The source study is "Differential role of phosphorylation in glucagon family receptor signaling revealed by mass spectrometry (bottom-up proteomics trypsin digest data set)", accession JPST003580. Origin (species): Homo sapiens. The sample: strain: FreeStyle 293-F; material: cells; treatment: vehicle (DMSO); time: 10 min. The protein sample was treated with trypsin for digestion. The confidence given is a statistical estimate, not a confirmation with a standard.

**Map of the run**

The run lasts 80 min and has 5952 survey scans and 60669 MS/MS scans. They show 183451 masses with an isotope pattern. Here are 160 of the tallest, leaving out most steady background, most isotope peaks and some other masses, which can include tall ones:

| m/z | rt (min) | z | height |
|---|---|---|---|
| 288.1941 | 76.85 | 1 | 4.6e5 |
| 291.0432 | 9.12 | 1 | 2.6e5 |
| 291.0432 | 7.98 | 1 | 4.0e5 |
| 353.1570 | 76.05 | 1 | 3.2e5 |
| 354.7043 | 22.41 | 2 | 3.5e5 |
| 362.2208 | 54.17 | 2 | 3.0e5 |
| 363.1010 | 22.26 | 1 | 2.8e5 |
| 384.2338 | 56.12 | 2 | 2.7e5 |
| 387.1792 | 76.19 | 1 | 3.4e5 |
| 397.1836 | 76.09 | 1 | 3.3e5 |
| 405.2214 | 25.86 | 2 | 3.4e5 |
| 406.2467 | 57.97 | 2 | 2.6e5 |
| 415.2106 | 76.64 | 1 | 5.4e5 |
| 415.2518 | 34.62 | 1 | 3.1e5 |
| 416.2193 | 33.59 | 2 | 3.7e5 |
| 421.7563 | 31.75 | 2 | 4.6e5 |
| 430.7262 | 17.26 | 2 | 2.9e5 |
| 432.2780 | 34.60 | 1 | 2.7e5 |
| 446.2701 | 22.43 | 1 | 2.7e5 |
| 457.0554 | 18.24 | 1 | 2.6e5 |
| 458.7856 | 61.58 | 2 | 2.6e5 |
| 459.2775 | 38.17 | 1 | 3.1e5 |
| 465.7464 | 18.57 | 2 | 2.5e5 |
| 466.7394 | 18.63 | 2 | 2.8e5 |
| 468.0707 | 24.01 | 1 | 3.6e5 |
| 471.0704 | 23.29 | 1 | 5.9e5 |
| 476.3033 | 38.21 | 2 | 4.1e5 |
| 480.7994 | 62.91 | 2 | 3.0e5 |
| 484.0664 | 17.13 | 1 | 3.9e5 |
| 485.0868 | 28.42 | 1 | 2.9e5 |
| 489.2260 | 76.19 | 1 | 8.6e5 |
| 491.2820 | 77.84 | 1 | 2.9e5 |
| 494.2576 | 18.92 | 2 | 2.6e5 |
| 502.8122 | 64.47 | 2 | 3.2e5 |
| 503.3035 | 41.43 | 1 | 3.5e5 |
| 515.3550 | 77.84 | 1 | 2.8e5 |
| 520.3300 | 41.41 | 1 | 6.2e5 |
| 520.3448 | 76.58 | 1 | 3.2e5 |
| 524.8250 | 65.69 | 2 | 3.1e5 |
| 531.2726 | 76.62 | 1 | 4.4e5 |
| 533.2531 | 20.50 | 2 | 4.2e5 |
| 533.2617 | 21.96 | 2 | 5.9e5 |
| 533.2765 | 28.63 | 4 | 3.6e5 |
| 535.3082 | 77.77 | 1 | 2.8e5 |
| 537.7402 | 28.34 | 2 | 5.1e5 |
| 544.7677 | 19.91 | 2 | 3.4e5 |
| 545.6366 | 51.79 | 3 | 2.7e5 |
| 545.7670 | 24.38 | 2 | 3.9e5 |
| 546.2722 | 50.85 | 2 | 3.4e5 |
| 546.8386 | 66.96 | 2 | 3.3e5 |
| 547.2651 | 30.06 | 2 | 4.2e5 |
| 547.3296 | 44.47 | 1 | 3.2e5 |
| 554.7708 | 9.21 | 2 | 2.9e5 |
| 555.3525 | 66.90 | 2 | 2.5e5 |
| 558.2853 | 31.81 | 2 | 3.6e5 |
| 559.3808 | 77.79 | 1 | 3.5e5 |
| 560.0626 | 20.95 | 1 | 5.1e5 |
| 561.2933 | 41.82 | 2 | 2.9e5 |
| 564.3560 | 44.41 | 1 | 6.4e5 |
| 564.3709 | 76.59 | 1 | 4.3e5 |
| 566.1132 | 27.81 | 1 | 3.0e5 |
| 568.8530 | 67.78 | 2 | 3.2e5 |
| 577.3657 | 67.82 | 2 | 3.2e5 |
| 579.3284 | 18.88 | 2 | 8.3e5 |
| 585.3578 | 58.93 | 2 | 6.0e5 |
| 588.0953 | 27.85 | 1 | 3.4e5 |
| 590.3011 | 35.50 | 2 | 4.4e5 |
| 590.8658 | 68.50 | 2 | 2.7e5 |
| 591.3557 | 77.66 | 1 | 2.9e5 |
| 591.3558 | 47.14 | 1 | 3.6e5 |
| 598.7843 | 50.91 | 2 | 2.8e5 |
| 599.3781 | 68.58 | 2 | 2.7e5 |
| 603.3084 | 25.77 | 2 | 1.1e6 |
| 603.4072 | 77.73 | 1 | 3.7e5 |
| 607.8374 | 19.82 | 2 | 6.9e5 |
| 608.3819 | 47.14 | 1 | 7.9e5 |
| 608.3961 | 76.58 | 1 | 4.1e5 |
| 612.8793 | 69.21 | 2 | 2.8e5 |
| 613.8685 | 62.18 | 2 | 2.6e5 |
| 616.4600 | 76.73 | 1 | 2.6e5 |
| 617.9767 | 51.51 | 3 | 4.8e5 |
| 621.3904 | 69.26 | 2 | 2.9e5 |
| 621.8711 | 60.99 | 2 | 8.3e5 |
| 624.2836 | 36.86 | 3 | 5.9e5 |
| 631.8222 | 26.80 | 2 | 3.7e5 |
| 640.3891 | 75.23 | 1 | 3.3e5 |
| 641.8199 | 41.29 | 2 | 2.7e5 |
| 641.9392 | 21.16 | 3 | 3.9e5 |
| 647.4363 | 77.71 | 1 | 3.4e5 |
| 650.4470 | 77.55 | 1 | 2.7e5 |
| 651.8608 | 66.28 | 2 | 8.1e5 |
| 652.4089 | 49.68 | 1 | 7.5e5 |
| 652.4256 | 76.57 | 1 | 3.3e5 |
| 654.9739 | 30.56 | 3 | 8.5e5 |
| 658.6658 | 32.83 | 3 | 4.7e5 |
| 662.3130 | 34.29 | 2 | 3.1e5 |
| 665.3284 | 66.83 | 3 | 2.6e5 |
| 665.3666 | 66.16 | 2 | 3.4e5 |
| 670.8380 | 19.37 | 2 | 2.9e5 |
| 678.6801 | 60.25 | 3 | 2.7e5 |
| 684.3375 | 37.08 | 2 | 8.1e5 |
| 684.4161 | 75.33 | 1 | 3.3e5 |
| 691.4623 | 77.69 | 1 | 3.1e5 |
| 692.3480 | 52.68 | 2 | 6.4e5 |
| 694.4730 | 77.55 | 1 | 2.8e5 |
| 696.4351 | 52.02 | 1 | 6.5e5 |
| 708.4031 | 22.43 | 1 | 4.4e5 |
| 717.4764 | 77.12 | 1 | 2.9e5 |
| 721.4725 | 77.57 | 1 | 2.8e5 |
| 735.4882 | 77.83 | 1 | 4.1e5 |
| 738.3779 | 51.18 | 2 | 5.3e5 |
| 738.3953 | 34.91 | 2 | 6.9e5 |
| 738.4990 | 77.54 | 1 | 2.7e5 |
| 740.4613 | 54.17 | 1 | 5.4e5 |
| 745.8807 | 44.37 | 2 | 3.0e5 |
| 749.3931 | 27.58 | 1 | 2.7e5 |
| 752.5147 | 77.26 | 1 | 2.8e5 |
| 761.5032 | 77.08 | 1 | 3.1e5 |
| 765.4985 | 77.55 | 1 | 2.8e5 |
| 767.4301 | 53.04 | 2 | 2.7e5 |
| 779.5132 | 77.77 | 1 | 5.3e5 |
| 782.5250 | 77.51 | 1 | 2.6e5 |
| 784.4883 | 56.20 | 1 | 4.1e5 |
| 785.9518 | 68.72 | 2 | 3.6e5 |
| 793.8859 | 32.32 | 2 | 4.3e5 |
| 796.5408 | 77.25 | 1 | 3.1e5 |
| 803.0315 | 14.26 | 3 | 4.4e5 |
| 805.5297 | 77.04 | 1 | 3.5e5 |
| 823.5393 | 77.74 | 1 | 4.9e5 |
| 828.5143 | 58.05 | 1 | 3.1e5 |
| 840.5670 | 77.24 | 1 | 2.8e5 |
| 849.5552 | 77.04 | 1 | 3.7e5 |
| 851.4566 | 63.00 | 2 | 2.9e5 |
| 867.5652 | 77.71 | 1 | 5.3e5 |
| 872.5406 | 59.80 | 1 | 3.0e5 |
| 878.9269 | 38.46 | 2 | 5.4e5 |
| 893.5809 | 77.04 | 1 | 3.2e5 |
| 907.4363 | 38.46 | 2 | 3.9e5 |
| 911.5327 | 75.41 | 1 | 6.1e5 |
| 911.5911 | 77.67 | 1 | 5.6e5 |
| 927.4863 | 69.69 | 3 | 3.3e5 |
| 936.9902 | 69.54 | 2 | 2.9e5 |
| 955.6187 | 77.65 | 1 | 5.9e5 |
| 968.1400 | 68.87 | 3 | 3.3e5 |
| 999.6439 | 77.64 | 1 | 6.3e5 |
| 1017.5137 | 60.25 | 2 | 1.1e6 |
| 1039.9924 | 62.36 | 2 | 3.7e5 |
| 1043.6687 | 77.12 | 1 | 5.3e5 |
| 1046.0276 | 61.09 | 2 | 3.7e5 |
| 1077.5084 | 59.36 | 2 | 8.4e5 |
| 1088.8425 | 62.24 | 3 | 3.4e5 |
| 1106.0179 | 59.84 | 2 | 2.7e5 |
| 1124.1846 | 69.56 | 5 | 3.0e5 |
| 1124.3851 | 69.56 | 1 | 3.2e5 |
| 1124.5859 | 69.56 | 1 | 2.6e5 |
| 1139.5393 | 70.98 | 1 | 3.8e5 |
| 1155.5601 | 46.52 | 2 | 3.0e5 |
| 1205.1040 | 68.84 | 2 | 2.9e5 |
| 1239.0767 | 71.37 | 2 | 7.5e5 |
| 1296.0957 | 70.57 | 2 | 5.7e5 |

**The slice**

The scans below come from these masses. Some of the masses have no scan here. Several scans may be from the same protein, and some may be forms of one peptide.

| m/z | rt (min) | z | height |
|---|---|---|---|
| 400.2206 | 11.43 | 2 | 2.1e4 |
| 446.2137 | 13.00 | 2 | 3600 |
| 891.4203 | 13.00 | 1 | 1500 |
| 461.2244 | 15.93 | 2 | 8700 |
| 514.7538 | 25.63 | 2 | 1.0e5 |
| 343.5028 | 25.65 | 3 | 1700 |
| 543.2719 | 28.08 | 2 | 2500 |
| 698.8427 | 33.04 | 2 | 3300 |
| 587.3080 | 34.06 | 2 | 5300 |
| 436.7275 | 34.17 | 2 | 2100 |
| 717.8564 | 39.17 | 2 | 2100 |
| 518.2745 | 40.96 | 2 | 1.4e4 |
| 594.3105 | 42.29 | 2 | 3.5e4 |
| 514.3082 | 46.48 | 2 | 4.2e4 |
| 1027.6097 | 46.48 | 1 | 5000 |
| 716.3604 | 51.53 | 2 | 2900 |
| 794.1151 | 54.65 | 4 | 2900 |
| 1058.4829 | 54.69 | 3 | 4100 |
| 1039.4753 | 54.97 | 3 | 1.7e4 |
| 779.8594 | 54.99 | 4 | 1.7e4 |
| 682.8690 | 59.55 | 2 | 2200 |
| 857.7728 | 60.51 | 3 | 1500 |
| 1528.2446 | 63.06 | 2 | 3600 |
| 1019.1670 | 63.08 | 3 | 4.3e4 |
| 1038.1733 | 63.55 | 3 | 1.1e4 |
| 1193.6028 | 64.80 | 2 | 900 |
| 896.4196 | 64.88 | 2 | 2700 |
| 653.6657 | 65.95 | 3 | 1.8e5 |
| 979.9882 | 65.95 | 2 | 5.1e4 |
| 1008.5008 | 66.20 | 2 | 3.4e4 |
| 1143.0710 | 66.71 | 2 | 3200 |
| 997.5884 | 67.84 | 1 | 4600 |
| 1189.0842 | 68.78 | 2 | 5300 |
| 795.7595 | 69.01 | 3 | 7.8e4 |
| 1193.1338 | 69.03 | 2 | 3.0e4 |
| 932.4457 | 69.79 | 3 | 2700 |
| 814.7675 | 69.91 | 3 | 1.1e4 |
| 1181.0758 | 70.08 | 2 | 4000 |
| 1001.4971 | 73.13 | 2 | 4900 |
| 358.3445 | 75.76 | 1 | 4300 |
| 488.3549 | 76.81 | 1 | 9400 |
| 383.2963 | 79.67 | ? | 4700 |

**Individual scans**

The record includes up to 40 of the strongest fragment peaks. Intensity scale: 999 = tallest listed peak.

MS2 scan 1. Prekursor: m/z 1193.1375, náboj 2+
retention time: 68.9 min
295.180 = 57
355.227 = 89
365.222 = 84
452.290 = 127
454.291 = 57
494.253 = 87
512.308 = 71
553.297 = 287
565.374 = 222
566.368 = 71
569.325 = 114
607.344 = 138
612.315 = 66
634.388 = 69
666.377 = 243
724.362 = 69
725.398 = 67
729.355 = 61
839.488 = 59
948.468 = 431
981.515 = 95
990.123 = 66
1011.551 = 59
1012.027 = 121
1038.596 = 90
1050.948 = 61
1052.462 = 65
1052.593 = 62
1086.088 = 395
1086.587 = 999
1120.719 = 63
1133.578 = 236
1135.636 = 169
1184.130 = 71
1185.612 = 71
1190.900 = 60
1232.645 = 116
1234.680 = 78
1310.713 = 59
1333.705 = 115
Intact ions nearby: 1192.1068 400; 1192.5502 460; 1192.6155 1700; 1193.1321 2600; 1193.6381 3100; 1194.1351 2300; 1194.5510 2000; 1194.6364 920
Assignment: DVPIGAIIC[Carbamidomethyl]ITVGKPEDIEAFK (0.99)
Labelled peaks:
y(3)	365.222
y(4)	494.253
b(6)	553.297
y(5)	607.344
b(7)	666.377
y(8)	948.468
b(10)	1052.593
y(20)++	1086.088
y(20)++ M+1	1086.587
y(10)	1133.578
y(21)++	1135.636
precursor-H2O++	1184.130
y(11)	1232.645
b(12)-H2O	1234.680
y(12)	1333.705

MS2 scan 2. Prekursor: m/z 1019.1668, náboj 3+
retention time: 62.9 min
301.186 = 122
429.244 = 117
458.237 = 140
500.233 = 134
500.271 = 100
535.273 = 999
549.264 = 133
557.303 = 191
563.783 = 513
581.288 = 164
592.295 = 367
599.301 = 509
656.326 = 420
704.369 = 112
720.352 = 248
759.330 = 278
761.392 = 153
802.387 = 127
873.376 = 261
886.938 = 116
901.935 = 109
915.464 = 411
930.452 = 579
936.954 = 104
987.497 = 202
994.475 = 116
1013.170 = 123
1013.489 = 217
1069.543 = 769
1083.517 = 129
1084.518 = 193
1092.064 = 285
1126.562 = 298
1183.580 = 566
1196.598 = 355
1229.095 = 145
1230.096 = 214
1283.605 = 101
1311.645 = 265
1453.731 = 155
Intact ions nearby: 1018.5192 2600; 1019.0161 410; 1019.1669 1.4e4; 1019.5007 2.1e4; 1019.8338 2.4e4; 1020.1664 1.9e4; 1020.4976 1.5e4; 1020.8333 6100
Assignment: ELEQVC[Carbamidomethyl]NPIISGLYQGAGGPGPGGFGAQGPK (0.99)
Labelled peaks:
y(3)	301.186
y(4)	429.244
y(10)++	458.237
b(4)	500.233
y(12)++	535.273
y(6)	557.303
y(13)++	563.783
b(5)-H2O	581.288
y(14)++	592.295
b(5)	599.301
y(16)++	656.326
y(7)	704.369
y(17)++	720.352
b(6)	759.330
y(8)	761.392
b(7)	873.376
y(20)++	886.938
y(10)	915.464
y(21)++	930.452
precursor-H2O+++	1013.170
precursor-NH3+++	1013.489
y(12)	1069.543
b(9)	1083.517
y(24)++	1092.064
y(13)	1126.562
y(14)	1183.580
b(10)	1196.598
y(26)++	1229.095
y(16)	1311.645
b(13)	1453.731

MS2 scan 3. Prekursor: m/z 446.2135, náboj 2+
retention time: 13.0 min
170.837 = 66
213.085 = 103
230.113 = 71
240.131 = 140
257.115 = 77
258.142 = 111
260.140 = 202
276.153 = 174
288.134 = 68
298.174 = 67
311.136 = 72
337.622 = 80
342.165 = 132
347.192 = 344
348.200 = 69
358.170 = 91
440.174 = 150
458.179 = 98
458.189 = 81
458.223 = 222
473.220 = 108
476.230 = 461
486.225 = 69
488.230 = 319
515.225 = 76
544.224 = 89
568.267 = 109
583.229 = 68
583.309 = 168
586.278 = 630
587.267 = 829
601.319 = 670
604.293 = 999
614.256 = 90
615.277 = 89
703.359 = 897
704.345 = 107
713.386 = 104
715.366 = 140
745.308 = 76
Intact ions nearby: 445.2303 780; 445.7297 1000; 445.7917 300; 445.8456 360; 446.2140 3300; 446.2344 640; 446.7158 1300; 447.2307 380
Assignment: [Carbamidomethyl]-MVQEAEK (0.85)
Labelled peaks:
y(2)-H2O	258.142
a(2)	260.140
y(2)	276.153
b(2)	288.134
y(3)	347.192
y(4)-H2O	458.223
y(4)	476.230
y(5)-H2O	586.278
y(5)-NH3	587.267
y(5)	604.293
y(6)	703.359
b(6)	745.308

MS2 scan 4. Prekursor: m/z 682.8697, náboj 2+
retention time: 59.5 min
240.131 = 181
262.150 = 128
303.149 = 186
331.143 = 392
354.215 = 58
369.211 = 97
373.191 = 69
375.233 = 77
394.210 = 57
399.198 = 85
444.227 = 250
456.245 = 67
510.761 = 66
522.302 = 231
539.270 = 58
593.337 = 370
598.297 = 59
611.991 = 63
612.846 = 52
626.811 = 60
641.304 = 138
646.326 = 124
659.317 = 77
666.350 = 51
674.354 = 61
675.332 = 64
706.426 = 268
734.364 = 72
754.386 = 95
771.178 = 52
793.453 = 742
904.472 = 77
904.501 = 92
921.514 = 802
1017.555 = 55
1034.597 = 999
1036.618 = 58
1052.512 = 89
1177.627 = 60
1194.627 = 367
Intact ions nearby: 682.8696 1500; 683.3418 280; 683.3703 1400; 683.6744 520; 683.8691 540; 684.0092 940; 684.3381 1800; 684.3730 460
Assignment: [Carbamidomethyl]-LC[Carbamidomethyl]LQSIAFISR (0.90)
Labelled peaks:
y(2)	262.150
a(2)	303.149
b(2)	331.143
y(3)	375.233
b(3)	444.227
y(4)	522.302
y(5)	593.337
b(5)-H2O	641.304
b(5)	659.317
precursor-NH3++	674.354
y(6)	706.426
b(6)-H2O	754.386
y(7)	793.453
y(8)	921.514
y(9)	1034.597
y(10)	1194.627

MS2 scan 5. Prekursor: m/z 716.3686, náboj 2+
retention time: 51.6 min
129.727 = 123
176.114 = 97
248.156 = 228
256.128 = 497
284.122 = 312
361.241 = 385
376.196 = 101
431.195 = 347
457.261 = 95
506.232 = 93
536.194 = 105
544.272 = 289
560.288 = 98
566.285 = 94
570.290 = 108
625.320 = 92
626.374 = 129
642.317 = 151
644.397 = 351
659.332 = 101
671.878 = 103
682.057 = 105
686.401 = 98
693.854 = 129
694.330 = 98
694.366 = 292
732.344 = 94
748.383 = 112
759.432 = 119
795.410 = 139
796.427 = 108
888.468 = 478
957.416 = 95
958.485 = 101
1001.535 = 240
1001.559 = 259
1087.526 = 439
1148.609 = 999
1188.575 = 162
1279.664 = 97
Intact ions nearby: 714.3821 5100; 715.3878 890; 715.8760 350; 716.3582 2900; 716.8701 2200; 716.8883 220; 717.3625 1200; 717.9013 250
Assignment: [Carbamidomethyl]-PEFLEDPSVLTK (0.70); or PE[Carbamidomethyl]FLEDPSVLTK (0.05)
Same sequence; the site is what is uncertain.
Labelled peaks (first sequence):
y(2)	248.156
a(2)	256.128
b(2)	284.122
y(3)	361.241
b(3)	431.195
b(4)	544.272
y(6)	644.397
y(7)	759.432
y(8)	888.468
y(9)	1001.559
y(10)	1148.609

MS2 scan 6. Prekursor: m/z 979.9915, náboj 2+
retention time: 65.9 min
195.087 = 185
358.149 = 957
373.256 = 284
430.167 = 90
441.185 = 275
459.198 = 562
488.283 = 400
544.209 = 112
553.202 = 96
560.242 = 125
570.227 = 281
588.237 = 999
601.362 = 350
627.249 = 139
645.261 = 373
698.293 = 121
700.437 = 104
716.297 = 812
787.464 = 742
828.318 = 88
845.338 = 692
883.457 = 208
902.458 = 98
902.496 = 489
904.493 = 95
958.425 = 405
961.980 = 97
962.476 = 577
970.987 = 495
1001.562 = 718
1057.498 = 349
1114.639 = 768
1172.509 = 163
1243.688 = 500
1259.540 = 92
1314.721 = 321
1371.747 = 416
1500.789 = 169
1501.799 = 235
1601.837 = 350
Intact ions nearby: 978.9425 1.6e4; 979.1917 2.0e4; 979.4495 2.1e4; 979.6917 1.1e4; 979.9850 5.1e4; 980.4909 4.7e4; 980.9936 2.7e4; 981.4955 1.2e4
Assignment: GHYTEGAELVDSVLDVVR (0.99)
Labelled peaks:
b(2)	195.087
b(3)	358.149
y(3)	373.256
b(4)-H2O	441.185
b(4)	459.198
y(4)	488.283
a(5)	560.242
b(5)-H2O	570.227
b(5)	588.237
y(5)	601.362
b(6)-H2O	627.249
b(6)	645.261
b(7)-H2O	698.293
y(6)	700.437
b(7)	716.297
y(7)	787.464
b(8)	845.338
y(8)	902.496
b(9)	958.425
precursor-H2O++	970.987
y(9)	1001.562
b(10)	1057.498
y(10)	1114.639
b(11)	1172.509
y(11)	1243.688
b(12)	1259.540
y(12)	1314.721
y(13)	1371.747
y(14)	1500.789
y(14) M+1	1501.799
y(15)	1601.837

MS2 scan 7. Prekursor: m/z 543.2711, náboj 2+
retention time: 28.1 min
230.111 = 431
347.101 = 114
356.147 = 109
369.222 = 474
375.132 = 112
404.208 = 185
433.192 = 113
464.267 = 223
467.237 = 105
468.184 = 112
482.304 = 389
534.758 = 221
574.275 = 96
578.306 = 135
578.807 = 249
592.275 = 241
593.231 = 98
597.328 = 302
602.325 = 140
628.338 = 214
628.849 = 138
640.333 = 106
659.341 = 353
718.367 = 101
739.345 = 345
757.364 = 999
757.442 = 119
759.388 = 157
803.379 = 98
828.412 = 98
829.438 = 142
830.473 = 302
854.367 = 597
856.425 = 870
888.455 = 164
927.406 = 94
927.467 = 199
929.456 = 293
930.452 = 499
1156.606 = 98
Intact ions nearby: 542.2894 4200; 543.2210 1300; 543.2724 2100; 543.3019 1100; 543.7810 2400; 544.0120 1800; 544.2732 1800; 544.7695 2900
Assignment: [Carbamidomethyl]-TAVC[Carbamidomethyl]DIPPR (0.80)
Labelled peaks:
b(2)	230.111
y(3)	369.222
internal-VC[Carbamidomethyl]D	375.132
y(4)	482.304
precursor-NH3++	534.758
y(5)	597.328
y(6)-H2O	739.345
y(6)	757.364
y(7)	856.425
y(8)	927.467

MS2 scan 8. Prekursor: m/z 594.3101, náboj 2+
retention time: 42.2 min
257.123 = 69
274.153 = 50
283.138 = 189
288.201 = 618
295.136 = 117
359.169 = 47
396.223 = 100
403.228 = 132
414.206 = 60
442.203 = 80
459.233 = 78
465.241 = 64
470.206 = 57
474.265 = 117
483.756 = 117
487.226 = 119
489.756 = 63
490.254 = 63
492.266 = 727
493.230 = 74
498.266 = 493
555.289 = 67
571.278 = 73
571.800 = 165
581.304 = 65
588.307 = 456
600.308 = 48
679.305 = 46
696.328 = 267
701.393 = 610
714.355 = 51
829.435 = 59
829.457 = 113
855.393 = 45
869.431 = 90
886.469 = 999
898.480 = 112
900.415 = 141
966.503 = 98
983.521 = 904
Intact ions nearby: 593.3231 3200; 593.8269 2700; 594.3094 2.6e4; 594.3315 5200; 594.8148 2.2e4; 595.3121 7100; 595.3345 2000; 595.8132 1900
Assignment: [Carbamidomethyl]-FPGQLNADLR (0.85)
Labelled peaks:
a(2)	274.153
internal-PGQ	283.138
y(2)	288.201
b(3)	359.169
internal-PGQL	396.223
y(3)	403.228
a(4)	459.233
b(4)-NH3	470.206
y(4)	474.265
y(9)-NH3++	483.756
b(4)	487.226
y(9)++	492.266
y(5)-NH3	571.278
internal-PGQLNA	581.304
y(5)	588.307
b(5)	600.308
y(6)	701.393
b(6)	714.355
y(7)	829.457
y(8)-NH3	869.431
y(8)	886.469
b(8)	900.415
y(9)-NH3	966.503
y(9)	983.521

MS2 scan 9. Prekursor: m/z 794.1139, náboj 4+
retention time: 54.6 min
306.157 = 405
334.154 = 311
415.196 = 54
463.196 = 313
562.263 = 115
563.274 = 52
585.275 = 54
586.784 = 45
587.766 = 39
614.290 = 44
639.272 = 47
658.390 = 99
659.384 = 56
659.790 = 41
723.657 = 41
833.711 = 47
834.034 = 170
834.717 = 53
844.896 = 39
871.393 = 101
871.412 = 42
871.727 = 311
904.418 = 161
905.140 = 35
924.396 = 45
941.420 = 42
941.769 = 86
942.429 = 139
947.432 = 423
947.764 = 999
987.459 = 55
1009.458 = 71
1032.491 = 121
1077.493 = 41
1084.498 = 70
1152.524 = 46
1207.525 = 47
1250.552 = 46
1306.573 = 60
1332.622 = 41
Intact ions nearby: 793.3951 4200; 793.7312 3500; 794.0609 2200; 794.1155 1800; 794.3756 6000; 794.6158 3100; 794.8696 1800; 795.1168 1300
Assignment: FWEVISDEH[Carbamidomethyl]GIDPTGTYHGDSDLQLER (0.35)
Labelled peaks:
a(2)	306.157
b(2)	334.154
internal-WEV	415.196
b(3)	463.196
b(4)	562.263
y(10)++	585.275
y(5)	658.390
y(15)++	844.896
y(23)+++	871.393
y(24)+++	904.418
y(25)+++	947.432
y(25)+++ M+1	947.764
y(18)++	987.459
y(26)+++	1009.458
y(9)	1032.491
y(19)++	1084.498
y(10)-NH3	1152.524
y(11)	1332.622

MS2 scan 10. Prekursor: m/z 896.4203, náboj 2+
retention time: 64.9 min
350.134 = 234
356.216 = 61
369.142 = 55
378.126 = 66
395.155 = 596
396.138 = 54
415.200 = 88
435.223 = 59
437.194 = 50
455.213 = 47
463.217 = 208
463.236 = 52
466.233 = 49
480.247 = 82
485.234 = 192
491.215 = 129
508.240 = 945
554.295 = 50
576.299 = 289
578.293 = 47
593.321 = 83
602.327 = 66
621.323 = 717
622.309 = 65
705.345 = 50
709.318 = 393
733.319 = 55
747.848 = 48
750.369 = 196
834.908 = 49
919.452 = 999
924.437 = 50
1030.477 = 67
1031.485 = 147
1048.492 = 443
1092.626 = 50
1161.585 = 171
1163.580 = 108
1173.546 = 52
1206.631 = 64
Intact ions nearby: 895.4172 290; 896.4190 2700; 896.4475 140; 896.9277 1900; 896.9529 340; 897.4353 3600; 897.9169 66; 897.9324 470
Assignment: [Carbamidomethyl]-LQDAYYIFQEMADK (0.30)
Labelled peaks:
b(4)	485.234
b(7)	924.437

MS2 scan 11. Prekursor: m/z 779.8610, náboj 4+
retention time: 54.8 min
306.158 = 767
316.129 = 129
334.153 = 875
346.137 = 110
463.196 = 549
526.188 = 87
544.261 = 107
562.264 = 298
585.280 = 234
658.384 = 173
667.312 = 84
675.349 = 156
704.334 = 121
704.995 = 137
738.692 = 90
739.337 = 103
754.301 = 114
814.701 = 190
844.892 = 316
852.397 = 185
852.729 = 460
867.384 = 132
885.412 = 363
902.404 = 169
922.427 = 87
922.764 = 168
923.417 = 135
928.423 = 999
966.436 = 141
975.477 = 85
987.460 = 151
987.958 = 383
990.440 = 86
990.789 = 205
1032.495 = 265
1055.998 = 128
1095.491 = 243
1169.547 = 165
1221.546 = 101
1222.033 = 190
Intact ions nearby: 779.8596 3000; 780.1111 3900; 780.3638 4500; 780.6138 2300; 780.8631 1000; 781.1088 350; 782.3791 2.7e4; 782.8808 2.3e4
Assignment: FWEVISDEHGIDPTGTYHGDSDLQLER (0.99)
Labelled peaks:
a(2)	306.158
internal-WE	316.129
b(2)	334.153
b(3)	463.196
b(4)-H2O	544.261
b(4)	562.264
y(10)++	585.280
y(5)	658.384
b(5)	675.349
y(19)+++	704.334
y(22)+++	814.701
y(15)++	844.892
y(23)+++	852.397
y(23)+++ M+1	852.729
y(24)+++	885.412
y(16)++	902.404
y(25)+++	928.423
y(8)	975.477
y(18)++	987.460
y(26)+++	990.440
y(9)	1032.495
y(19)++	1055.998
y(10)	1169.547
y(22)++	1221.546

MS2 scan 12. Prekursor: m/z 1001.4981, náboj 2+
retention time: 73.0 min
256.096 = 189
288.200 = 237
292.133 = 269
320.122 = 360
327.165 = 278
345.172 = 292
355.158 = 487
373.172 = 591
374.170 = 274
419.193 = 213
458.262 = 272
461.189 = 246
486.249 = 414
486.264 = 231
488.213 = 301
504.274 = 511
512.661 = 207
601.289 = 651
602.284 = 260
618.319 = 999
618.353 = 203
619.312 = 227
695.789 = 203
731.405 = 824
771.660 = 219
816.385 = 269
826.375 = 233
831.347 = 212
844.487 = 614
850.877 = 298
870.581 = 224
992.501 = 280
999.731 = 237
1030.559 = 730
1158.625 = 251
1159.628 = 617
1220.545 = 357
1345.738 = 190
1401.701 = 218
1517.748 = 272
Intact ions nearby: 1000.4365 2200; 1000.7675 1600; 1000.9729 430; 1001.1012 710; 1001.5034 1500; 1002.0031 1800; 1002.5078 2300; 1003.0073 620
Assignment: GDTVIDGWQWLINDTLR (0.99)
Labelled peaks:
b(3)-H2O	256.096
y(2)	288.200
b(4)-H2O	355.158
b(4)	373.172
a(5)	458.262
b(5)	486.249
y(4)-H2O	486.264
y(4)	504.274
b(6)	601.289
y(5)	618.319
y(6)	731.405
b(8)-H2O	826.375
y(7)	844.487
precursor-H2O++	992.501
y(8)	1030.559
y(9)	1158.625
y(11)	1401.701

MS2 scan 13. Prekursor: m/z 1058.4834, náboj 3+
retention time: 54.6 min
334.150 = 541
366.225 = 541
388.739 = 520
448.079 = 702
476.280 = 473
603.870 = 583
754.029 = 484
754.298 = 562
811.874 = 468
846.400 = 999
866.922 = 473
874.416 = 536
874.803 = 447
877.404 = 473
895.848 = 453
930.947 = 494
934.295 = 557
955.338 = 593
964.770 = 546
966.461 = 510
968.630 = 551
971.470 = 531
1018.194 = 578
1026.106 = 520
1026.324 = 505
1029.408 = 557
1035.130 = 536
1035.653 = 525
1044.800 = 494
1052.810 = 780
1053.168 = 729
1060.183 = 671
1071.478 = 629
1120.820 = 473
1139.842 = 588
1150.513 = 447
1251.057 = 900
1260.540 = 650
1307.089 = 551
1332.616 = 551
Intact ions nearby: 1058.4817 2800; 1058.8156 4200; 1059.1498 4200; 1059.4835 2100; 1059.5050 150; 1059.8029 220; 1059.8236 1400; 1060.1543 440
Assignment: no reliable match

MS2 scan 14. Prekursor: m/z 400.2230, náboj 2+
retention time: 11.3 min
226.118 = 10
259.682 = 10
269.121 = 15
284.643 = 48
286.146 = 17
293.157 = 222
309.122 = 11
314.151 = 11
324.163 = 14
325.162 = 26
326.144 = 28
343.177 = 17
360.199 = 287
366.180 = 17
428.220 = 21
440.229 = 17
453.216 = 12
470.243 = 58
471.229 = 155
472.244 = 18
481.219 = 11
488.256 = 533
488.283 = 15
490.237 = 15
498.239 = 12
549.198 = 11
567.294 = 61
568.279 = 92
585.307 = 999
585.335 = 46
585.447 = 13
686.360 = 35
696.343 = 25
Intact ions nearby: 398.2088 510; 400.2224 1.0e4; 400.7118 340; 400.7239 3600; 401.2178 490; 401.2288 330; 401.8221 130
Assignment: LTPQGQR (0.99)
Labelled peaks:
internal-PQ	226.118
y(5)-NH3++	284.643
y(2)-NH3	286.146
y(5)++	293.157
y(3)-NH3	343.177
y(3)	360.199
y(4)-H2O	470.243
y(4)-NH3	471.229
y(4)	488.256
y(5)-NH3	568.279
y(5)	585.307
y(6)	686.360

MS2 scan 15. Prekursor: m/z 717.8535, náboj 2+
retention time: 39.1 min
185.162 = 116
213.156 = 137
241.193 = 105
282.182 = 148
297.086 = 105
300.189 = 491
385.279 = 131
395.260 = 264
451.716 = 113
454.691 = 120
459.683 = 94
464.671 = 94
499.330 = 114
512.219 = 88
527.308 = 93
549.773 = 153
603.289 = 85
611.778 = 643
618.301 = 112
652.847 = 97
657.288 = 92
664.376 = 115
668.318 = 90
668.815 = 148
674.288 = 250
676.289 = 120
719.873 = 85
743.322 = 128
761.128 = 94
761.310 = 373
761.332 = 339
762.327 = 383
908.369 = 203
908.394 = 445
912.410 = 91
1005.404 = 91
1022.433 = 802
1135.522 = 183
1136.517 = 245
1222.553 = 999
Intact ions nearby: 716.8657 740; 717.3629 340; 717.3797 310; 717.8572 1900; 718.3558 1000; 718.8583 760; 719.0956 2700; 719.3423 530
Assignment: VLSLNFSEC[Carbamidomethyl]HTK (0.99)
Labelled peaks:
a(2)	185.162
b(2)	213.156
b(3)-H2O	282.182
b(3)	300.189
b(4)-H2O	395.260
y(7)++	454.691
y(10)++	611.778
y(11)++	668.318
y(11)++ M+1	668.815
y(5)	674.288
y(6)-H2O	743.322
y(6)	761.332
y(7)	908.394
y(8)-NH3	1005.404
y(8)	1022.433
y(9)	1135.522
y(9) M+1	1136.517
y(10)	1222.553

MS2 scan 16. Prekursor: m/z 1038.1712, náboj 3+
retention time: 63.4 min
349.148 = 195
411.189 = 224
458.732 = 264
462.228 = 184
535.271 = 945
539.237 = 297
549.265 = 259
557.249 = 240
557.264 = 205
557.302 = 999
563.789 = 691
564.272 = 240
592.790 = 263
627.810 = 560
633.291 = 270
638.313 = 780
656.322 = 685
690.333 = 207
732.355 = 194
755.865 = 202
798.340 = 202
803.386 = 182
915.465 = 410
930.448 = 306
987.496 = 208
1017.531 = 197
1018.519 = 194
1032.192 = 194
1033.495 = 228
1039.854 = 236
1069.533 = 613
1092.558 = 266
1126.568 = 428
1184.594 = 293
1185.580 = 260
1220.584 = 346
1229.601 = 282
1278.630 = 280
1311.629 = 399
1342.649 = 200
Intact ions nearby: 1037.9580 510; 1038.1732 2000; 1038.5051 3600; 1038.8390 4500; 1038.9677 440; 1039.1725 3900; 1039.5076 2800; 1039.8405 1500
Assignment: [Carbamidomethyl]-ELEQVC[Carbamidomethyl]NPIISGLYQGAGGPGPGGFGAQGPK (0.35)
Labelled peaks:
internal-YQG	349.148
b(3)-H2O	411.189
y(12)++	535.271
b(4)-H2O	539.237
b(4)	557.264
y(6)	557.302
y(13)++	563.789
y(15)++	627.810
b(5)-H2O	638.313
b(5)	656.322
b(6)-H2O	798.340
y(10)	915.465
y(21)++	930.448
y(12)	1069.533
y(13)	1126.568
y(26)-NH3++	1220.584
y(27)++	1278.630
y(16)	1311.629
y(28)++	1342.649

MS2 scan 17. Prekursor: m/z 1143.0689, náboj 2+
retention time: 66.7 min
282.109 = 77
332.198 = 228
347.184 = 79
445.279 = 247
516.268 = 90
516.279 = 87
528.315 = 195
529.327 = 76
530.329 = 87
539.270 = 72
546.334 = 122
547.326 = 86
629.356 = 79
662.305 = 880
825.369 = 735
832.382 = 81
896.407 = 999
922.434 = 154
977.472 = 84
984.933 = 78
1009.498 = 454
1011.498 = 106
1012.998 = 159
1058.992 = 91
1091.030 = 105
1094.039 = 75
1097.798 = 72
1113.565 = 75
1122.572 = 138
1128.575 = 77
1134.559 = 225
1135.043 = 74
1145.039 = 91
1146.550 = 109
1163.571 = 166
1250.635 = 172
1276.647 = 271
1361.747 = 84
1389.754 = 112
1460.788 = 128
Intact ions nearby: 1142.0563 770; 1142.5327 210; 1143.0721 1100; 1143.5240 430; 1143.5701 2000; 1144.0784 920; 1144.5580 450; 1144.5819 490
Assignment: FLAITTDC[Carbamidomethyl]LQLLAYGNQESK (0.80); or FLAITTDC[Carbamidomethyl]LQILAYGNQESK (0.20)
I/L variants: identical fragment masses.
Labelled peaks (first sequence):
b(3)	332.198
b(4)	445.279
b(5)-H2O	528.315
b(5)	546.334
b(6)-H2O	629.356
y(6)	662.305
y(7)	825.369
y(8)	896.407
b(8)	922.434
y(17)++	977.472
y(9)	1009.498
y(18)++	1012.998
y(10)	1122.572
precursor-NH3++	1134.559
b(10)-NH3	1146.550
b(10)	1163.571
y(11)	1250.635
b(11)	1276.647
a(12)	1361.747
b(12)	1389.754
b(13)	1460.788

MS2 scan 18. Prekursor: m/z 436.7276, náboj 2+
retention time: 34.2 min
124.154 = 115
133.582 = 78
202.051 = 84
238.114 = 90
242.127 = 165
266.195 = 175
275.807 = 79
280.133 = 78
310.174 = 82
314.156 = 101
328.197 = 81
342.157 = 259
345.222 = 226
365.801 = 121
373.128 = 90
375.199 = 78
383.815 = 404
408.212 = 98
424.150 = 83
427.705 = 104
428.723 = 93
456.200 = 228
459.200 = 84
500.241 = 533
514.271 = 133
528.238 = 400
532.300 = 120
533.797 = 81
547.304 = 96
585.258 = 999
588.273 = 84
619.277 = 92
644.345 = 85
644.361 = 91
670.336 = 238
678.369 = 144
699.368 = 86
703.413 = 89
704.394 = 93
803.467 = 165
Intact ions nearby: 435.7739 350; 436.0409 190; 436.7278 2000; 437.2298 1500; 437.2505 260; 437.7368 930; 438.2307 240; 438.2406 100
Assignment: RPNC[Carbamidomethyl]GIR (0.60)
Labelled peaks:
y(3)-NH3	328.197
y(3)	345.222
a(4)	500.241
b(4)	528.238
b(5)	585.258

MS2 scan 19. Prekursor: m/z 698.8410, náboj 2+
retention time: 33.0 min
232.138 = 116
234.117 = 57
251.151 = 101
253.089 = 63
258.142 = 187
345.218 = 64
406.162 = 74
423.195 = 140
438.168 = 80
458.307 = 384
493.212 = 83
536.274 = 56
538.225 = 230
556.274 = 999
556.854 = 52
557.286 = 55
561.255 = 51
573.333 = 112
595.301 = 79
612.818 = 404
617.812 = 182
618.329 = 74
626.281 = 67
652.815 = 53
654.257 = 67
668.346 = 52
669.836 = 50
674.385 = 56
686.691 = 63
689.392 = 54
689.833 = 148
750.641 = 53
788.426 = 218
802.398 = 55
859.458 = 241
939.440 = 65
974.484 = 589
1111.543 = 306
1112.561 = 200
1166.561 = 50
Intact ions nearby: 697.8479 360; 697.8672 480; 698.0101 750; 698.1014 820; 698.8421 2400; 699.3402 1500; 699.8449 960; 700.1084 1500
Assignment: [Carbamidomethyl]-DLHDANTDLIGR (0.90)
Labelled peaks:
y(2)	232.138
internal-LH	251.151
a(2)	258.142
y(3)	345.218
b(3)	423.195
internal-HDAN	438.168
y(4)	458.307
b(4)	538.225
y(10)++	556.274
y(5)	573.333
y(11)++	612.818
y(6)	674.385
precursor-H2O++	689.833
y(7)	788.426
y(8)	859.458
y(9)	974.484
y(10)	1111.543

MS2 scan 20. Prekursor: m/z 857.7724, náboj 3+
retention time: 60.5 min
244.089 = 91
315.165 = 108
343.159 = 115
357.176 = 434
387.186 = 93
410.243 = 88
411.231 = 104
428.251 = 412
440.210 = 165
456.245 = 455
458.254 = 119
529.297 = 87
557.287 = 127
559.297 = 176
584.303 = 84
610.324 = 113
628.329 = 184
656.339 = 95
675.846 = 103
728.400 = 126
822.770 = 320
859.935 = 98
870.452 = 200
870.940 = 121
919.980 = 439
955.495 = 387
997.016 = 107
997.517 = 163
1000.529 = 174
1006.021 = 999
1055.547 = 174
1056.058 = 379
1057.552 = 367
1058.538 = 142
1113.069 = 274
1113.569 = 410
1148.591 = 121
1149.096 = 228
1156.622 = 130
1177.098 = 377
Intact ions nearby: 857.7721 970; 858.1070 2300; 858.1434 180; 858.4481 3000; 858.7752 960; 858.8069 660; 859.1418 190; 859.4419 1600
Assignment: LGADVTAVEFLGH[Carbamidomethyl]VGGVGIDMEISK (0.20); or LGADVTAVEFLGHVGGVGIDM[Carbamidomethyl]EISK (0.05)
Same sequence; the site is what is uncertain.
Labelled peaks (first sequence):
internal-GADV	343.159
b(4)	357.176
internal-ADVT	387.186
a(5)	428.251
b(5)	456.245
a(6)	529.297
b(6)	557.287
b(7)-H2O	610.324
b(7)	628.329
y(20)++	1058.538

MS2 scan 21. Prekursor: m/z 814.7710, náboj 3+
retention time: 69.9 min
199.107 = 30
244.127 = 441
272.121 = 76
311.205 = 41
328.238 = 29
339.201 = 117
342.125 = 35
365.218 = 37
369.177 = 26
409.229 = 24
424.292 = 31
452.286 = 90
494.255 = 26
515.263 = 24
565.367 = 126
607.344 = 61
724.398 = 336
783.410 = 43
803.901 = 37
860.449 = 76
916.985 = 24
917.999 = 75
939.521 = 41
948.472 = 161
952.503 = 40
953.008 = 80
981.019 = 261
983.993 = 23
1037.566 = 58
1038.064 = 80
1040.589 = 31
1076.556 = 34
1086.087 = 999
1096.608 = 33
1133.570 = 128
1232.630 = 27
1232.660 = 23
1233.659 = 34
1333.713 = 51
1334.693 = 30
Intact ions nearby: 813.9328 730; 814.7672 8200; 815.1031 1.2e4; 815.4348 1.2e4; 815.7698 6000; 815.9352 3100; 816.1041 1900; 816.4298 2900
Compared with scan 1, the neutral mass is about 57.03 Da heavier. Recurring here: that scan's y(3), y(4), y(5), y(8), y(10), y(11), y(12) and y(20)++.
Assignment: [Carbamidomethyl]-DVPIGAIIC[Carbamidomethyl]ITVGKPEDIEAFK (0.65); or D[Carbamidomethyl]VPIGAIIC[Carbamidomethyl]ITVGKPEDIEAFK (0.05)
Same sequence; the site is what is uncertain.
Labelled peaks (first sequence):
a(2)	244.127
b(2)	272.121
internal-PIGA	339.201
internal-PED	342.125
y(3)	365.218
b(3)	369.177
internal-PIGAI	452.286
y(4)	494.255
internal-PIGAII	565.367
y(5)	607.344
y(20)+++	724.398
y(14)++	803.901
y(15)++	860.449
y(16)++	916.985
y(8)	948.472
y(17)++	952.503
y(17)++ M+1	953.008
y(18)++	981.019
y(19)++	1037.566
y(19)++ M+1	1038.064
y(9)	1076.556
y(20)++	1086.087
y(10)	1133.570
y(11)	1232.660
y(11) M+1	1233.659
y(12)	1333.713

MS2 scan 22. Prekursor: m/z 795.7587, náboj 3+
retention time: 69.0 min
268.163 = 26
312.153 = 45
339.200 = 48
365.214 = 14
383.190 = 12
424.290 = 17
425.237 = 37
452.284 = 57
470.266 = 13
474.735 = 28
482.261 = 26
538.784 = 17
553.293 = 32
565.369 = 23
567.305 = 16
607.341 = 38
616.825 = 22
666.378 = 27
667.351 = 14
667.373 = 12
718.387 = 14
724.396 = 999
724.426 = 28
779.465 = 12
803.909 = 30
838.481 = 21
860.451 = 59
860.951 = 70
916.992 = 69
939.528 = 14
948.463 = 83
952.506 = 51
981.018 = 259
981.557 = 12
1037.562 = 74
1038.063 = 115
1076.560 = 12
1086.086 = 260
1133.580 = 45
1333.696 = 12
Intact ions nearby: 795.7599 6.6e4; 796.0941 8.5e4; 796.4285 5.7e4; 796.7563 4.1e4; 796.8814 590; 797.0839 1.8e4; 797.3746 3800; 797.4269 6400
Same neutral mass as scan 1, at another charge and at about the same time. Recurring here: scan 1's b(6), b(7), y(3), y(5), y(8), y(10), y(12) and y(20)++.
Assignment: DVPIGAIIC[Carbamidomethyl]ITVGKPEDIEAFK (0.99)
Labelled peaks:
internal-PIG	268.163
b(3)	312.153
internal-PIGA	339.200
y(3)	365.214
b(4)	425.237
internal-PIGAI	452.284
y(8)++	474.735
b(5)	482.261
y(9)++	538.784
b(6)	553.293
internal-PIGAII	565.369
y(5)	607.341
y(11)++	616.825
b(7)	666.378
y(12)++	667.351
y(20)+++	724.396
b(8)	779.465
y(14)++	803.909
y(15)++	860.451
y(15)++ M+1	860.951
y(16)++	916.992
y(8)	948.463
y(17)++	952.506
y(18)++	981.018
y(19)++	1037.562
y(19)++ M+1	1038.063
y(9)	1076.560
y(20)++	1086.086
y(10)	1133.580
y(12)	1333.696

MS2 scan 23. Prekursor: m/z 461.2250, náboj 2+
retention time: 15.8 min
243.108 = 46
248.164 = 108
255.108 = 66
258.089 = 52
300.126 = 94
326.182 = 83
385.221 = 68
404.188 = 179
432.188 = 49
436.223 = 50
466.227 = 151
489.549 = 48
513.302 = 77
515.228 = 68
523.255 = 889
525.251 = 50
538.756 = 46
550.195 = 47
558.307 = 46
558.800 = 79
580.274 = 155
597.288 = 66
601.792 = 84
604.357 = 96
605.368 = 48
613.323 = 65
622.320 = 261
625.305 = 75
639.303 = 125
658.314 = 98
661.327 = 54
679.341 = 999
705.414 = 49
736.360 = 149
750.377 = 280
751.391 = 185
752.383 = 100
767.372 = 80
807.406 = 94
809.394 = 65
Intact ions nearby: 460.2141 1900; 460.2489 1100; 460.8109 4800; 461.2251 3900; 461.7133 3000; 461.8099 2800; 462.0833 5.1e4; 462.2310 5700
Assignment: [Carbamidomethyl]-GGAGVGSMTK (0.75)
Labelled peaks:
b(3)	243.108
y(2)	248.164
b(4)	300.126
y(4)	466.227
y(5)	523.255
b(7)-H2O	525.251
y(6)	622.320
y(7)-H2O	661.327
y(7)	679.341
y(8)	750.377
y(9)	807.406

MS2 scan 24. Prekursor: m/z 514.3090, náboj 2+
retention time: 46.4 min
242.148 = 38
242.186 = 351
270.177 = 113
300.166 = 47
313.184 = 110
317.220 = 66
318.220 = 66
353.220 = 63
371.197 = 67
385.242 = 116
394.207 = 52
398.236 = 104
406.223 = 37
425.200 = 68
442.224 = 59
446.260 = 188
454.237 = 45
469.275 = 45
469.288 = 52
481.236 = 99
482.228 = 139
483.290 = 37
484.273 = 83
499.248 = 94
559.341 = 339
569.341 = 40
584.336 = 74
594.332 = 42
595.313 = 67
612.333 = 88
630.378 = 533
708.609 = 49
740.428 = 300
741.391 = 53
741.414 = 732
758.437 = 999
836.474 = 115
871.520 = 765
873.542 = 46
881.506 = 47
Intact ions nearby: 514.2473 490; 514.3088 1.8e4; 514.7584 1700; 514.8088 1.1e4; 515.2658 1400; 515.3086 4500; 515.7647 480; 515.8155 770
Assignment: [Carbamidomethyl]-VLQALEGLK (0.85)
Labelled peaks:
internal-LQ	242.148
a(2)	242.186
b(2)	270.177
internal-LQA	313.184
y(3)	317.220
b(3)	398.236
internal-QALE	442.224
y(4)	446.260
b(4)	469.275
y(5)	559.341
y(6)	630.378
y(7)-H2O	740.428
y(7)-NH3	741.414
y(7)	758.437
y(8)	871.520
b(8)	881.506

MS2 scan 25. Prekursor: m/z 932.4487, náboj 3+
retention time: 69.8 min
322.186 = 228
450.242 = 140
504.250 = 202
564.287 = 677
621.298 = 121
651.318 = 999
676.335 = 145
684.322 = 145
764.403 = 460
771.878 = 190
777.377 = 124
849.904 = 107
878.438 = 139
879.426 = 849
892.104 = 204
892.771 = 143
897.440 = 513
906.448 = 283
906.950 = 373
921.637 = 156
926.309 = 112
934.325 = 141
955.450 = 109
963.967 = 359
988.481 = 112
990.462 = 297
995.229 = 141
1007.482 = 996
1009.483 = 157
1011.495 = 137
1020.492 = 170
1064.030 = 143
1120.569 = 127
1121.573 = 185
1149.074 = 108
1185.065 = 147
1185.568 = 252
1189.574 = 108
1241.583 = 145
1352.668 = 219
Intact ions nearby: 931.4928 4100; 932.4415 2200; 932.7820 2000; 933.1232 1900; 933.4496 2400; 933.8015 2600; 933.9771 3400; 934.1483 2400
Assignment: [Carbamidomethyl]-ELADDITAMDTLVTELQDLSNQFR (0.25)
Labelled peaks:
y(2)	322.186
y(3)	450.242
y(8)++	504.250
y(4)	564.287
y(5)	651.318
y(6)	764.403
y(7)	879.426
y(8)-NH3	990.462
y(8)	1007.482
y(9)	1120.569

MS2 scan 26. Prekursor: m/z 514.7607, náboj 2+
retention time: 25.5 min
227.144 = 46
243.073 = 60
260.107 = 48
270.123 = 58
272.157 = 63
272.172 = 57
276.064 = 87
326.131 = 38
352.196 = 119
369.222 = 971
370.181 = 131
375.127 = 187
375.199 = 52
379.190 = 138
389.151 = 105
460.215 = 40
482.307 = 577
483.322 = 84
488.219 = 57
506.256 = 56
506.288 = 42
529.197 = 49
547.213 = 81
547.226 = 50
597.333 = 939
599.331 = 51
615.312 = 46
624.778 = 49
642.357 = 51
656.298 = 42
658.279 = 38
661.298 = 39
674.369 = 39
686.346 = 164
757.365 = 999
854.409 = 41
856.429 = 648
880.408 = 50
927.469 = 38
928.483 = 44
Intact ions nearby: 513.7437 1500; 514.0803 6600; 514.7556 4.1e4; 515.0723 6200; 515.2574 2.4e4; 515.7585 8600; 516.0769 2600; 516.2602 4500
Assignment: TAVC[Carbamidomethyl]DIPPR (0.99)
Labelled peaks:
internal-VC[Carbamidomethyl]	260.107
b(3)	272.157
y(2)	272.172
internal-C[Carbamidomethyl]D	276.064
y(3)-NH3	352.196
y(3)	369.222
y(6)-H2O++	370.181
y(6)++	379.190
internal-C[Carbamidomethyl]DI	389.151
y(4)	482.307
internal-VC[Carbamidomethyl]DI	488.219
precursor-NH3++	506.256
b(5)	547.213
y(5)	597.333
b(7)	757.365
b(8)	854.409
y(7)	856.429
y(8)	927.469

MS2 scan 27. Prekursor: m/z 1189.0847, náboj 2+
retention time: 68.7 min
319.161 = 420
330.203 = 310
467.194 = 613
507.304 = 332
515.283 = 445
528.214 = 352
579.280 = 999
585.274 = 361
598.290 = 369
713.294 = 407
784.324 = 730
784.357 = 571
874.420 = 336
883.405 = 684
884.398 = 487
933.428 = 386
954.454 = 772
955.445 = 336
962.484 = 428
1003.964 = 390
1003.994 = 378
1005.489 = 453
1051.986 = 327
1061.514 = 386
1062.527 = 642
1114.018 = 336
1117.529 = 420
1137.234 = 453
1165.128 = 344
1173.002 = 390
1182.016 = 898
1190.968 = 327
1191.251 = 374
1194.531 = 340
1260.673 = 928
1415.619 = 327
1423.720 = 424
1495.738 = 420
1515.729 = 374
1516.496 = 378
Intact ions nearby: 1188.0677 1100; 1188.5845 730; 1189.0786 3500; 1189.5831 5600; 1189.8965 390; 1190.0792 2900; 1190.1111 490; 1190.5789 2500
Assignment: [Carbamidomethyl]-SINPDEAVAYGAAVQAAILM[Oxidation]GDK (0.30)
Labelled peaks:
y(3)	319.161
y(5)-CH4SO	515.283
y(5)	579.280
b(7)	784.357
b(8)	883.405
b(9)	954.454
y(9)	962.484
y(21)-NH3++	1051.986
b(10)	1117.529
y(13)	1260.673
y(14)	1423.720

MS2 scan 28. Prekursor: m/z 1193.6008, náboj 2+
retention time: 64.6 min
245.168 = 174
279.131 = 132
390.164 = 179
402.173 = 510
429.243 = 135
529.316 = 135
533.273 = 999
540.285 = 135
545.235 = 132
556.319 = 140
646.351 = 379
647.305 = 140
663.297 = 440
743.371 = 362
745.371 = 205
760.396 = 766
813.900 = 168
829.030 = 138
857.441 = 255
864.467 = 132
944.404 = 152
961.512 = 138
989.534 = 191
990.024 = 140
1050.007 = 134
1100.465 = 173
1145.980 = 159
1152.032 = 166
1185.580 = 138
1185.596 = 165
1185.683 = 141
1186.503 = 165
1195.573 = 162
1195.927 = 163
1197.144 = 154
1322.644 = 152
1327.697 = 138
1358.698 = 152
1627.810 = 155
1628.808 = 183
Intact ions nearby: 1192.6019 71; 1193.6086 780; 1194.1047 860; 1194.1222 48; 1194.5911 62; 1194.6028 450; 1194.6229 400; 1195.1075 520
Assignment: NFSAIINPPQAC[Carbamidomethyl]ILAIGASE[Carbamidomethyl]DK (0.20); or NFSAIINPPQAC[Carbamidomethyl]ILAIGASED[Carbamidomethyl]K (0.15)
Same sequence; the site is what is uncertain.
Labelled peaks (first sequence):
b(4)-H2O	402.173
b(5)	533.273
b(6)	646.351
y(6)	663.297
b(7)-NH3	743.371
b(7)	760.396
y(15)++	813.900
b(8)	857.441

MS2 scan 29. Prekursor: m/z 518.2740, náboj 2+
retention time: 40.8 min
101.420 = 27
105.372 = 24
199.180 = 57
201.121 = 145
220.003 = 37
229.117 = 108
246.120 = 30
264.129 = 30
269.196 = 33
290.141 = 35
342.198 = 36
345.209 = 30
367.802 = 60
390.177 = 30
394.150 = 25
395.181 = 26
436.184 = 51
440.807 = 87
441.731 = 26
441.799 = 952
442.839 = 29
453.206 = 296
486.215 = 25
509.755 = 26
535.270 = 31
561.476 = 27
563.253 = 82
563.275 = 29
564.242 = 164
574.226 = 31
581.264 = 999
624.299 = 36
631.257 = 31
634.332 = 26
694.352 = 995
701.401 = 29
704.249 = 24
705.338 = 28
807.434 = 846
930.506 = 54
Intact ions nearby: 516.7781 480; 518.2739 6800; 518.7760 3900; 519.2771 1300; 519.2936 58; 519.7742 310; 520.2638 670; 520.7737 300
Assignment: DILIQYDR (0.99)
Labelled peaks:
a(2)	201.121
b(2)	229.117
y(2)	290.141
b(3)	342.198
y(3)-NH3	436.184
y(3)	453.206
precursor-NH3++	509.755
y(4)-H2O	563.253
y(4)-NH3	564.242
y(4)	581.264
y(5)	694.352
y(6)	807.434

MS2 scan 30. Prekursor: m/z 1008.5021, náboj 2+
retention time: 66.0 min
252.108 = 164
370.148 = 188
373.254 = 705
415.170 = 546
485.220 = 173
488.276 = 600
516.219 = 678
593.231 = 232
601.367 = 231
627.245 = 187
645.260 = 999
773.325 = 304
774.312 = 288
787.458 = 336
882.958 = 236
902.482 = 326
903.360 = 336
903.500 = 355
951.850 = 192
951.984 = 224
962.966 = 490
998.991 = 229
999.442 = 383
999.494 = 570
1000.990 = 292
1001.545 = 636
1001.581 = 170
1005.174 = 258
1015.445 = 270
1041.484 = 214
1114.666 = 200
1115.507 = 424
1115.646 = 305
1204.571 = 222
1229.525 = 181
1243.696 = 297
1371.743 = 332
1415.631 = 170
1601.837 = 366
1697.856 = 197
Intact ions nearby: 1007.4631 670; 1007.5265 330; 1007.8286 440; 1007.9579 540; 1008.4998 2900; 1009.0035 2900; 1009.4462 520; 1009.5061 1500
Relative to scan 6, this peptide measures about 57.02 Da heavier. The peaks in common include scan 6's y(4), y(5), y(7), y(8), y(9), y(11), y(13) and y(15). Moved by the same mass: that scan's b(2) to 252.108, b(3) to 415.170, b(4) to 516.219, b(5) to 645.260, b(7) to 773.325.
Assignment: [Carbamidomethyl]-GHYTEGAELVDSVLDVVR (0.65); or GH[Carbamidomethyl]YTEGAELVDSVLDVVR (0.10)
Same sequence; the site is what is uncertain.
Labelled peaks (first sequence):
b(2)	252.108
y(3)	373.254
b(3)	415.170
y(4)	488.276
b(4)	516.219
y(5)	601.367
b(5)-H2O	627.245
b(5)	645.260
b(7)	773.325
y(7)	787.458
y(16)++	882.958
y(8)	902.482
precursor-H2O++	999.494
y(9)	1001.545
b(9)	1015.445
y(10)	1114.666
b(11)	1229.525
y(11)	1243.696
y(13)	1371.743
b(13)	1415.631
y(15)	1601.837

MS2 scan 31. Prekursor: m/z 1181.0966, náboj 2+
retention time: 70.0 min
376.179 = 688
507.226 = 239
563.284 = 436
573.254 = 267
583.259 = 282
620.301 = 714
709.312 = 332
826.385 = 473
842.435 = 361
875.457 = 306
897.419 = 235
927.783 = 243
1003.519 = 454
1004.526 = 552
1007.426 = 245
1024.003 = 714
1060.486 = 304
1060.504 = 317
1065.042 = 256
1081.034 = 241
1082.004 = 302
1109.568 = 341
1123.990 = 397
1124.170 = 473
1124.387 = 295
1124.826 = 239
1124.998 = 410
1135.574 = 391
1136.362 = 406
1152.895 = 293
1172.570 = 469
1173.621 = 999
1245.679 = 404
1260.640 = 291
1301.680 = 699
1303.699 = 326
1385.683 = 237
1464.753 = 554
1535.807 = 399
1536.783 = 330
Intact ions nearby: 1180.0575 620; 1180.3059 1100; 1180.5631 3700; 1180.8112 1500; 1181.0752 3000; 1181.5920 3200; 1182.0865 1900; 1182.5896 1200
Assignment: SINPDEAVAYGAAVQAAILMGD[Carbamidomethyl]K (0.60); or SINPDEAVAYGAAVQAAILM[Carbamidomethyl]GDK (0.10)
Same sequence; the site is what is uncertain.
Labelled peaks (first sequence):
y(3)	376.179
y(4)	507.226
y(5)	620.301
b(7)-H2O	709.312
b(8)	826.385
y(8)	875.457
b(9)	897.419
y(9)	1003.519
y(9) M+1	1004.526
y(20)++	1024.003
b(10)	1060.486
y(21)++	1081.034
precursor-NH3++	1172.570
y(11)	1173.621
y(13)	1301.680
y(14)	1464.753

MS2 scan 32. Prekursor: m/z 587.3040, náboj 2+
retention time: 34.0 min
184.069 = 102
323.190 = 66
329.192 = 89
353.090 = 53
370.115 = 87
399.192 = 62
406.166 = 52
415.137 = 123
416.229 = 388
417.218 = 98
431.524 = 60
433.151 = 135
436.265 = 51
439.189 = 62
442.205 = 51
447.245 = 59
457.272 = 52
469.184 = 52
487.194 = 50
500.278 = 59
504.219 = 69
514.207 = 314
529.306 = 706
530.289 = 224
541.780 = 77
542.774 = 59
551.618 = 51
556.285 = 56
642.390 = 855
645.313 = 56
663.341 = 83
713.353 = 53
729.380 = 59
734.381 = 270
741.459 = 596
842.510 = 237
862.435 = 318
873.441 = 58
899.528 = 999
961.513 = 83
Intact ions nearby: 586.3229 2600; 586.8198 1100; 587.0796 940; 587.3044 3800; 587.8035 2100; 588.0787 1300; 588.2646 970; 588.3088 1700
Assignment: [Carbamidomethyl]-GC[Carbamidomethyl]GTVLLSGPR (0.90)
Labelled peaks:
y(3)	329.192
y(4)-NH3	399.192
b(4)-H2O	415.137
y(4)	416.229
b(4)	433.151
b(5)-H2O	514.207
y(5)	529.306
y(10)++	530.289
y(6)	642.390
b(6)	645.313
y(7)	741.459
y(8)	842.510
y(9)	899.528

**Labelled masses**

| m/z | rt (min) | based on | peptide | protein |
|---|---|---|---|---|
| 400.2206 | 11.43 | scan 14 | LTPQGQR | RPS19 |
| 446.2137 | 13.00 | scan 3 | [Carbamidomethyl]-MVQEAEK | HSPA1A (or a close relative) |
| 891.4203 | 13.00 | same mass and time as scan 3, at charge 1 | [Carbamidomethyl]-MVQEAEK | HSPA1A (or a close relative) |
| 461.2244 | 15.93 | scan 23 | [Carbamidomethyl]-GGAGVGSMTK (uncertain) | RPS19, if the peptide is right |
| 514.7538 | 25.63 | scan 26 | TAVC[Carbamidomethyl]DIPPR | TUBB4B (or a close relative) |
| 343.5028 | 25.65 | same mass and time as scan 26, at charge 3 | TAVC[Carbamidomethyl]DIPPR | TUBB4B (or a close relative) |
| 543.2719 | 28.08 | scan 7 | [Carbamidomethyl]-TAVC[Carbamidomethyl]DIPPR (uncertain) | TUBB4B (or a close relative), if the peptide is right |
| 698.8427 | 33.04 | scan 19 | [Carbamidomethyl]-DLHDANTDLIGR | SLC16A1 |
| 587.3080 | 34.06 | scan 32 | [Carbamidomethyl]-GC[Carbamidomethyl]GTVLLSGPR | RPL18 |
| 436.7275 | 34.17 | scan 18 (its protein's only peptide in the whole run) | RPNC[Carbamidomethyl]GIR (uncertain) | ZNF747 (or a close relative), if the peptide is right (rests on one peptide) |
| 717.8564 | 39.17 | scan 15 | VLSLNFSEC[Carbamidomethyl]HTK | G3BP2 |
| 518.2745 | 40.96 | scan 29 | DILIQYDR | RPS16 |
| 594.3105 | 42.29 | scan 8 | [Carbamidomethyl]-FPGQLNADLR | TUBB4B (or a close relative) |
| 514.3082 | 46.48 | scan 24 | [Carbamidomethyl]-VLQALEGLK | RPS19 |
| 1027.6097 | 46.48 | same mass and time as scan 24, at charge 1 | [Carbamidomethyl]-VLQALEGLK | RPS19 |
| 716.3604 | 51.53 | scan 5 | [Carbamidomethyl]-PEFLEDPSVLTK (uncertain) | TMPO, if the peptide is right |
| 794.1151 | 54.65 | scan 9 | FWEVISDEH[Carbamidomethyl]GIDPTGTYHGDSDLQLER (only a guess) | TUBB4B (or a close relative), if the peptide is right |
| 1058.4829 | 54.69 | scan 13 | unassigned | - |
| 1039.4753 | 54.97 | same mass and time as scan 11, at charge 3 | FWEVISDEHGIDPTGTYHGDSDLQLER | TUBB4B (or a close relative) |
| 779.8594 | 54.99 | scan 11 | FWEVISDEHGIDPTGTYHGDSDLQLER | TUBB4B (or a close relative) |
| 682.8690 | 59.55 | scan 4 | [Carbamidomethyl]-LC[Carbamidomethyl]LQSIAFISR | TMEM33 |
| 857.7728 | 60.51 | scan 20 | LGADVTAVEFLGH[Carbamidomethyl]VGGVGIDMEISK (only a guess) | DLD, if the peptide is right |
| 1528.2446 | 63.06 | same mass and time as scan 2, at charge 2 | ELEQVC[Carbamidomethyl]NPIISGLYQGAGGPGPGGFGAQGPK | HSPA1A |
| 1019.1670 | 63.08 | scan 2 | ELEQVC[Carbamidomethyl]NPIISGLYQGAGGPGPGGFGAQGPK | HSPA1A |
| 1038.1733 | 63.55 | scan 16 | [Carbamidomethyl]-ELEQVC[Carbamidomethyl]NPIISGLYQGAGGPGPGGFGAQGPK (only a guess) | HSPA1A, if the peptide is right |
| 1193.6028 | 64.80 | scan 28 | NFSAIINPPQAC[Carbamidomethyl]ILAIGASE[Carbamidomethyl]DK (only a guess) | DLAT, if the peptide is right |
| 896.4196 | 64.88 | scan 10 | [Carbamidomethyl]-LQDAYYIFQEMADK (only a guess) | COPE, if the peptide is right |
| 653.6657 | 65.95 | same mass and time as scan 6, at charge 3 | GHYTEGAELVDSVLDVVR | TUBB4B (or a close relative) |
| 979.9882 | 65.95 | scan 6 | GHYTEGAELVDSVLDVVR | TUBB4B (or a close relative) |
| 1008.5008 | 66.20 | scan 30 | [Carbamidomethyl]-GHYTEGAELVDSVLDVVR (uncertain) | TUBB4B (or a close relative), if the peptide is right |
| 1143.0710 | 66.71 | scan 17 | FLAITTDC[Carbamidomethyl]LQLLAYGNQESK (I or L uncertain) | JUP (or a close relative) |
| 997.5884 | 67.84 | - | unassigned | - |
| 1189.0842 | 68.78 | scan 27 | [Carbamidomethyl]-SINPDEAVAYGAAVQAAILM[Oxidation]GDK (only a guess) | HSPA1A (or a close relative), if the peptide is right |
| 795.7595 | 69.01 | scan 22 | DVPIGAIIC[Carbamidomethyl]ITVGKPEDIEAFK | DLAT |
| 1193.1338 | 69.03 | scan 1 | DVPIGAIIC[Carbamidomethyl]ITVGKPEDIEAFK | DLAT |
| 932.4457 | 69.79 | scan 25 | [Carbamidomethyl]-ELADDITAMDTLVTELQDLSNQFR (only a guess) | TTC27, if the peptide is right |
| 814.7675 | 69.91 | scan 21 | [Carbamidomethyl]-DVPIGAIIC[Carbamidomethyl]ITVGKPEDIEAFK (uncertain) | DLAT, if the peptide is right |
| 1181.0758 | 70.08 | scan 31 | SINPDEAVAYGAAVQAAILMGD[Carbamidomethyl]K (uncertain) | HSPA1A (or a close relative), if the peptide is right |
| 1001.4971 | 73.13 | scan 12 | GDTVIDGWQWLINDTLR | TBCD |
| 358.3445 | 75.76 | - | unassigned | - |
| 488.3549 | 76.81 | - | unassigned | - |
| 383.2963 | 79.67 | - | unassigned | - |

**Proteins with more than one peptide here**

- Scans 2 and 3: 2 peptides of Heat shock 70 kDa protein 1A (HSPA1A, P0DMV8). These scans cover residues 518-524 and 598-628 of its 641 residues. 1 of the peptides could also come from a close relative. Scans 16, 27 and 31 may belong here too.
- Scans 6, 8, 11 and 26: 4 peptides of Tubulin beta-4B chain (TUBB4B, P68371). These scans cover residues 20-46, 104-121, 242-251 and 351-359 of its 445 residues. Each could also come from a close relative. Scans 7, 9 and 30 may belong here too.
- Scans 14 and 24: 2 peptides of Small ribosomal subunit protein eS19 (RPS19, P39019). These scans cover residues 103-111 and 123-129 of its 145 residues. Scan 23 may belong here too.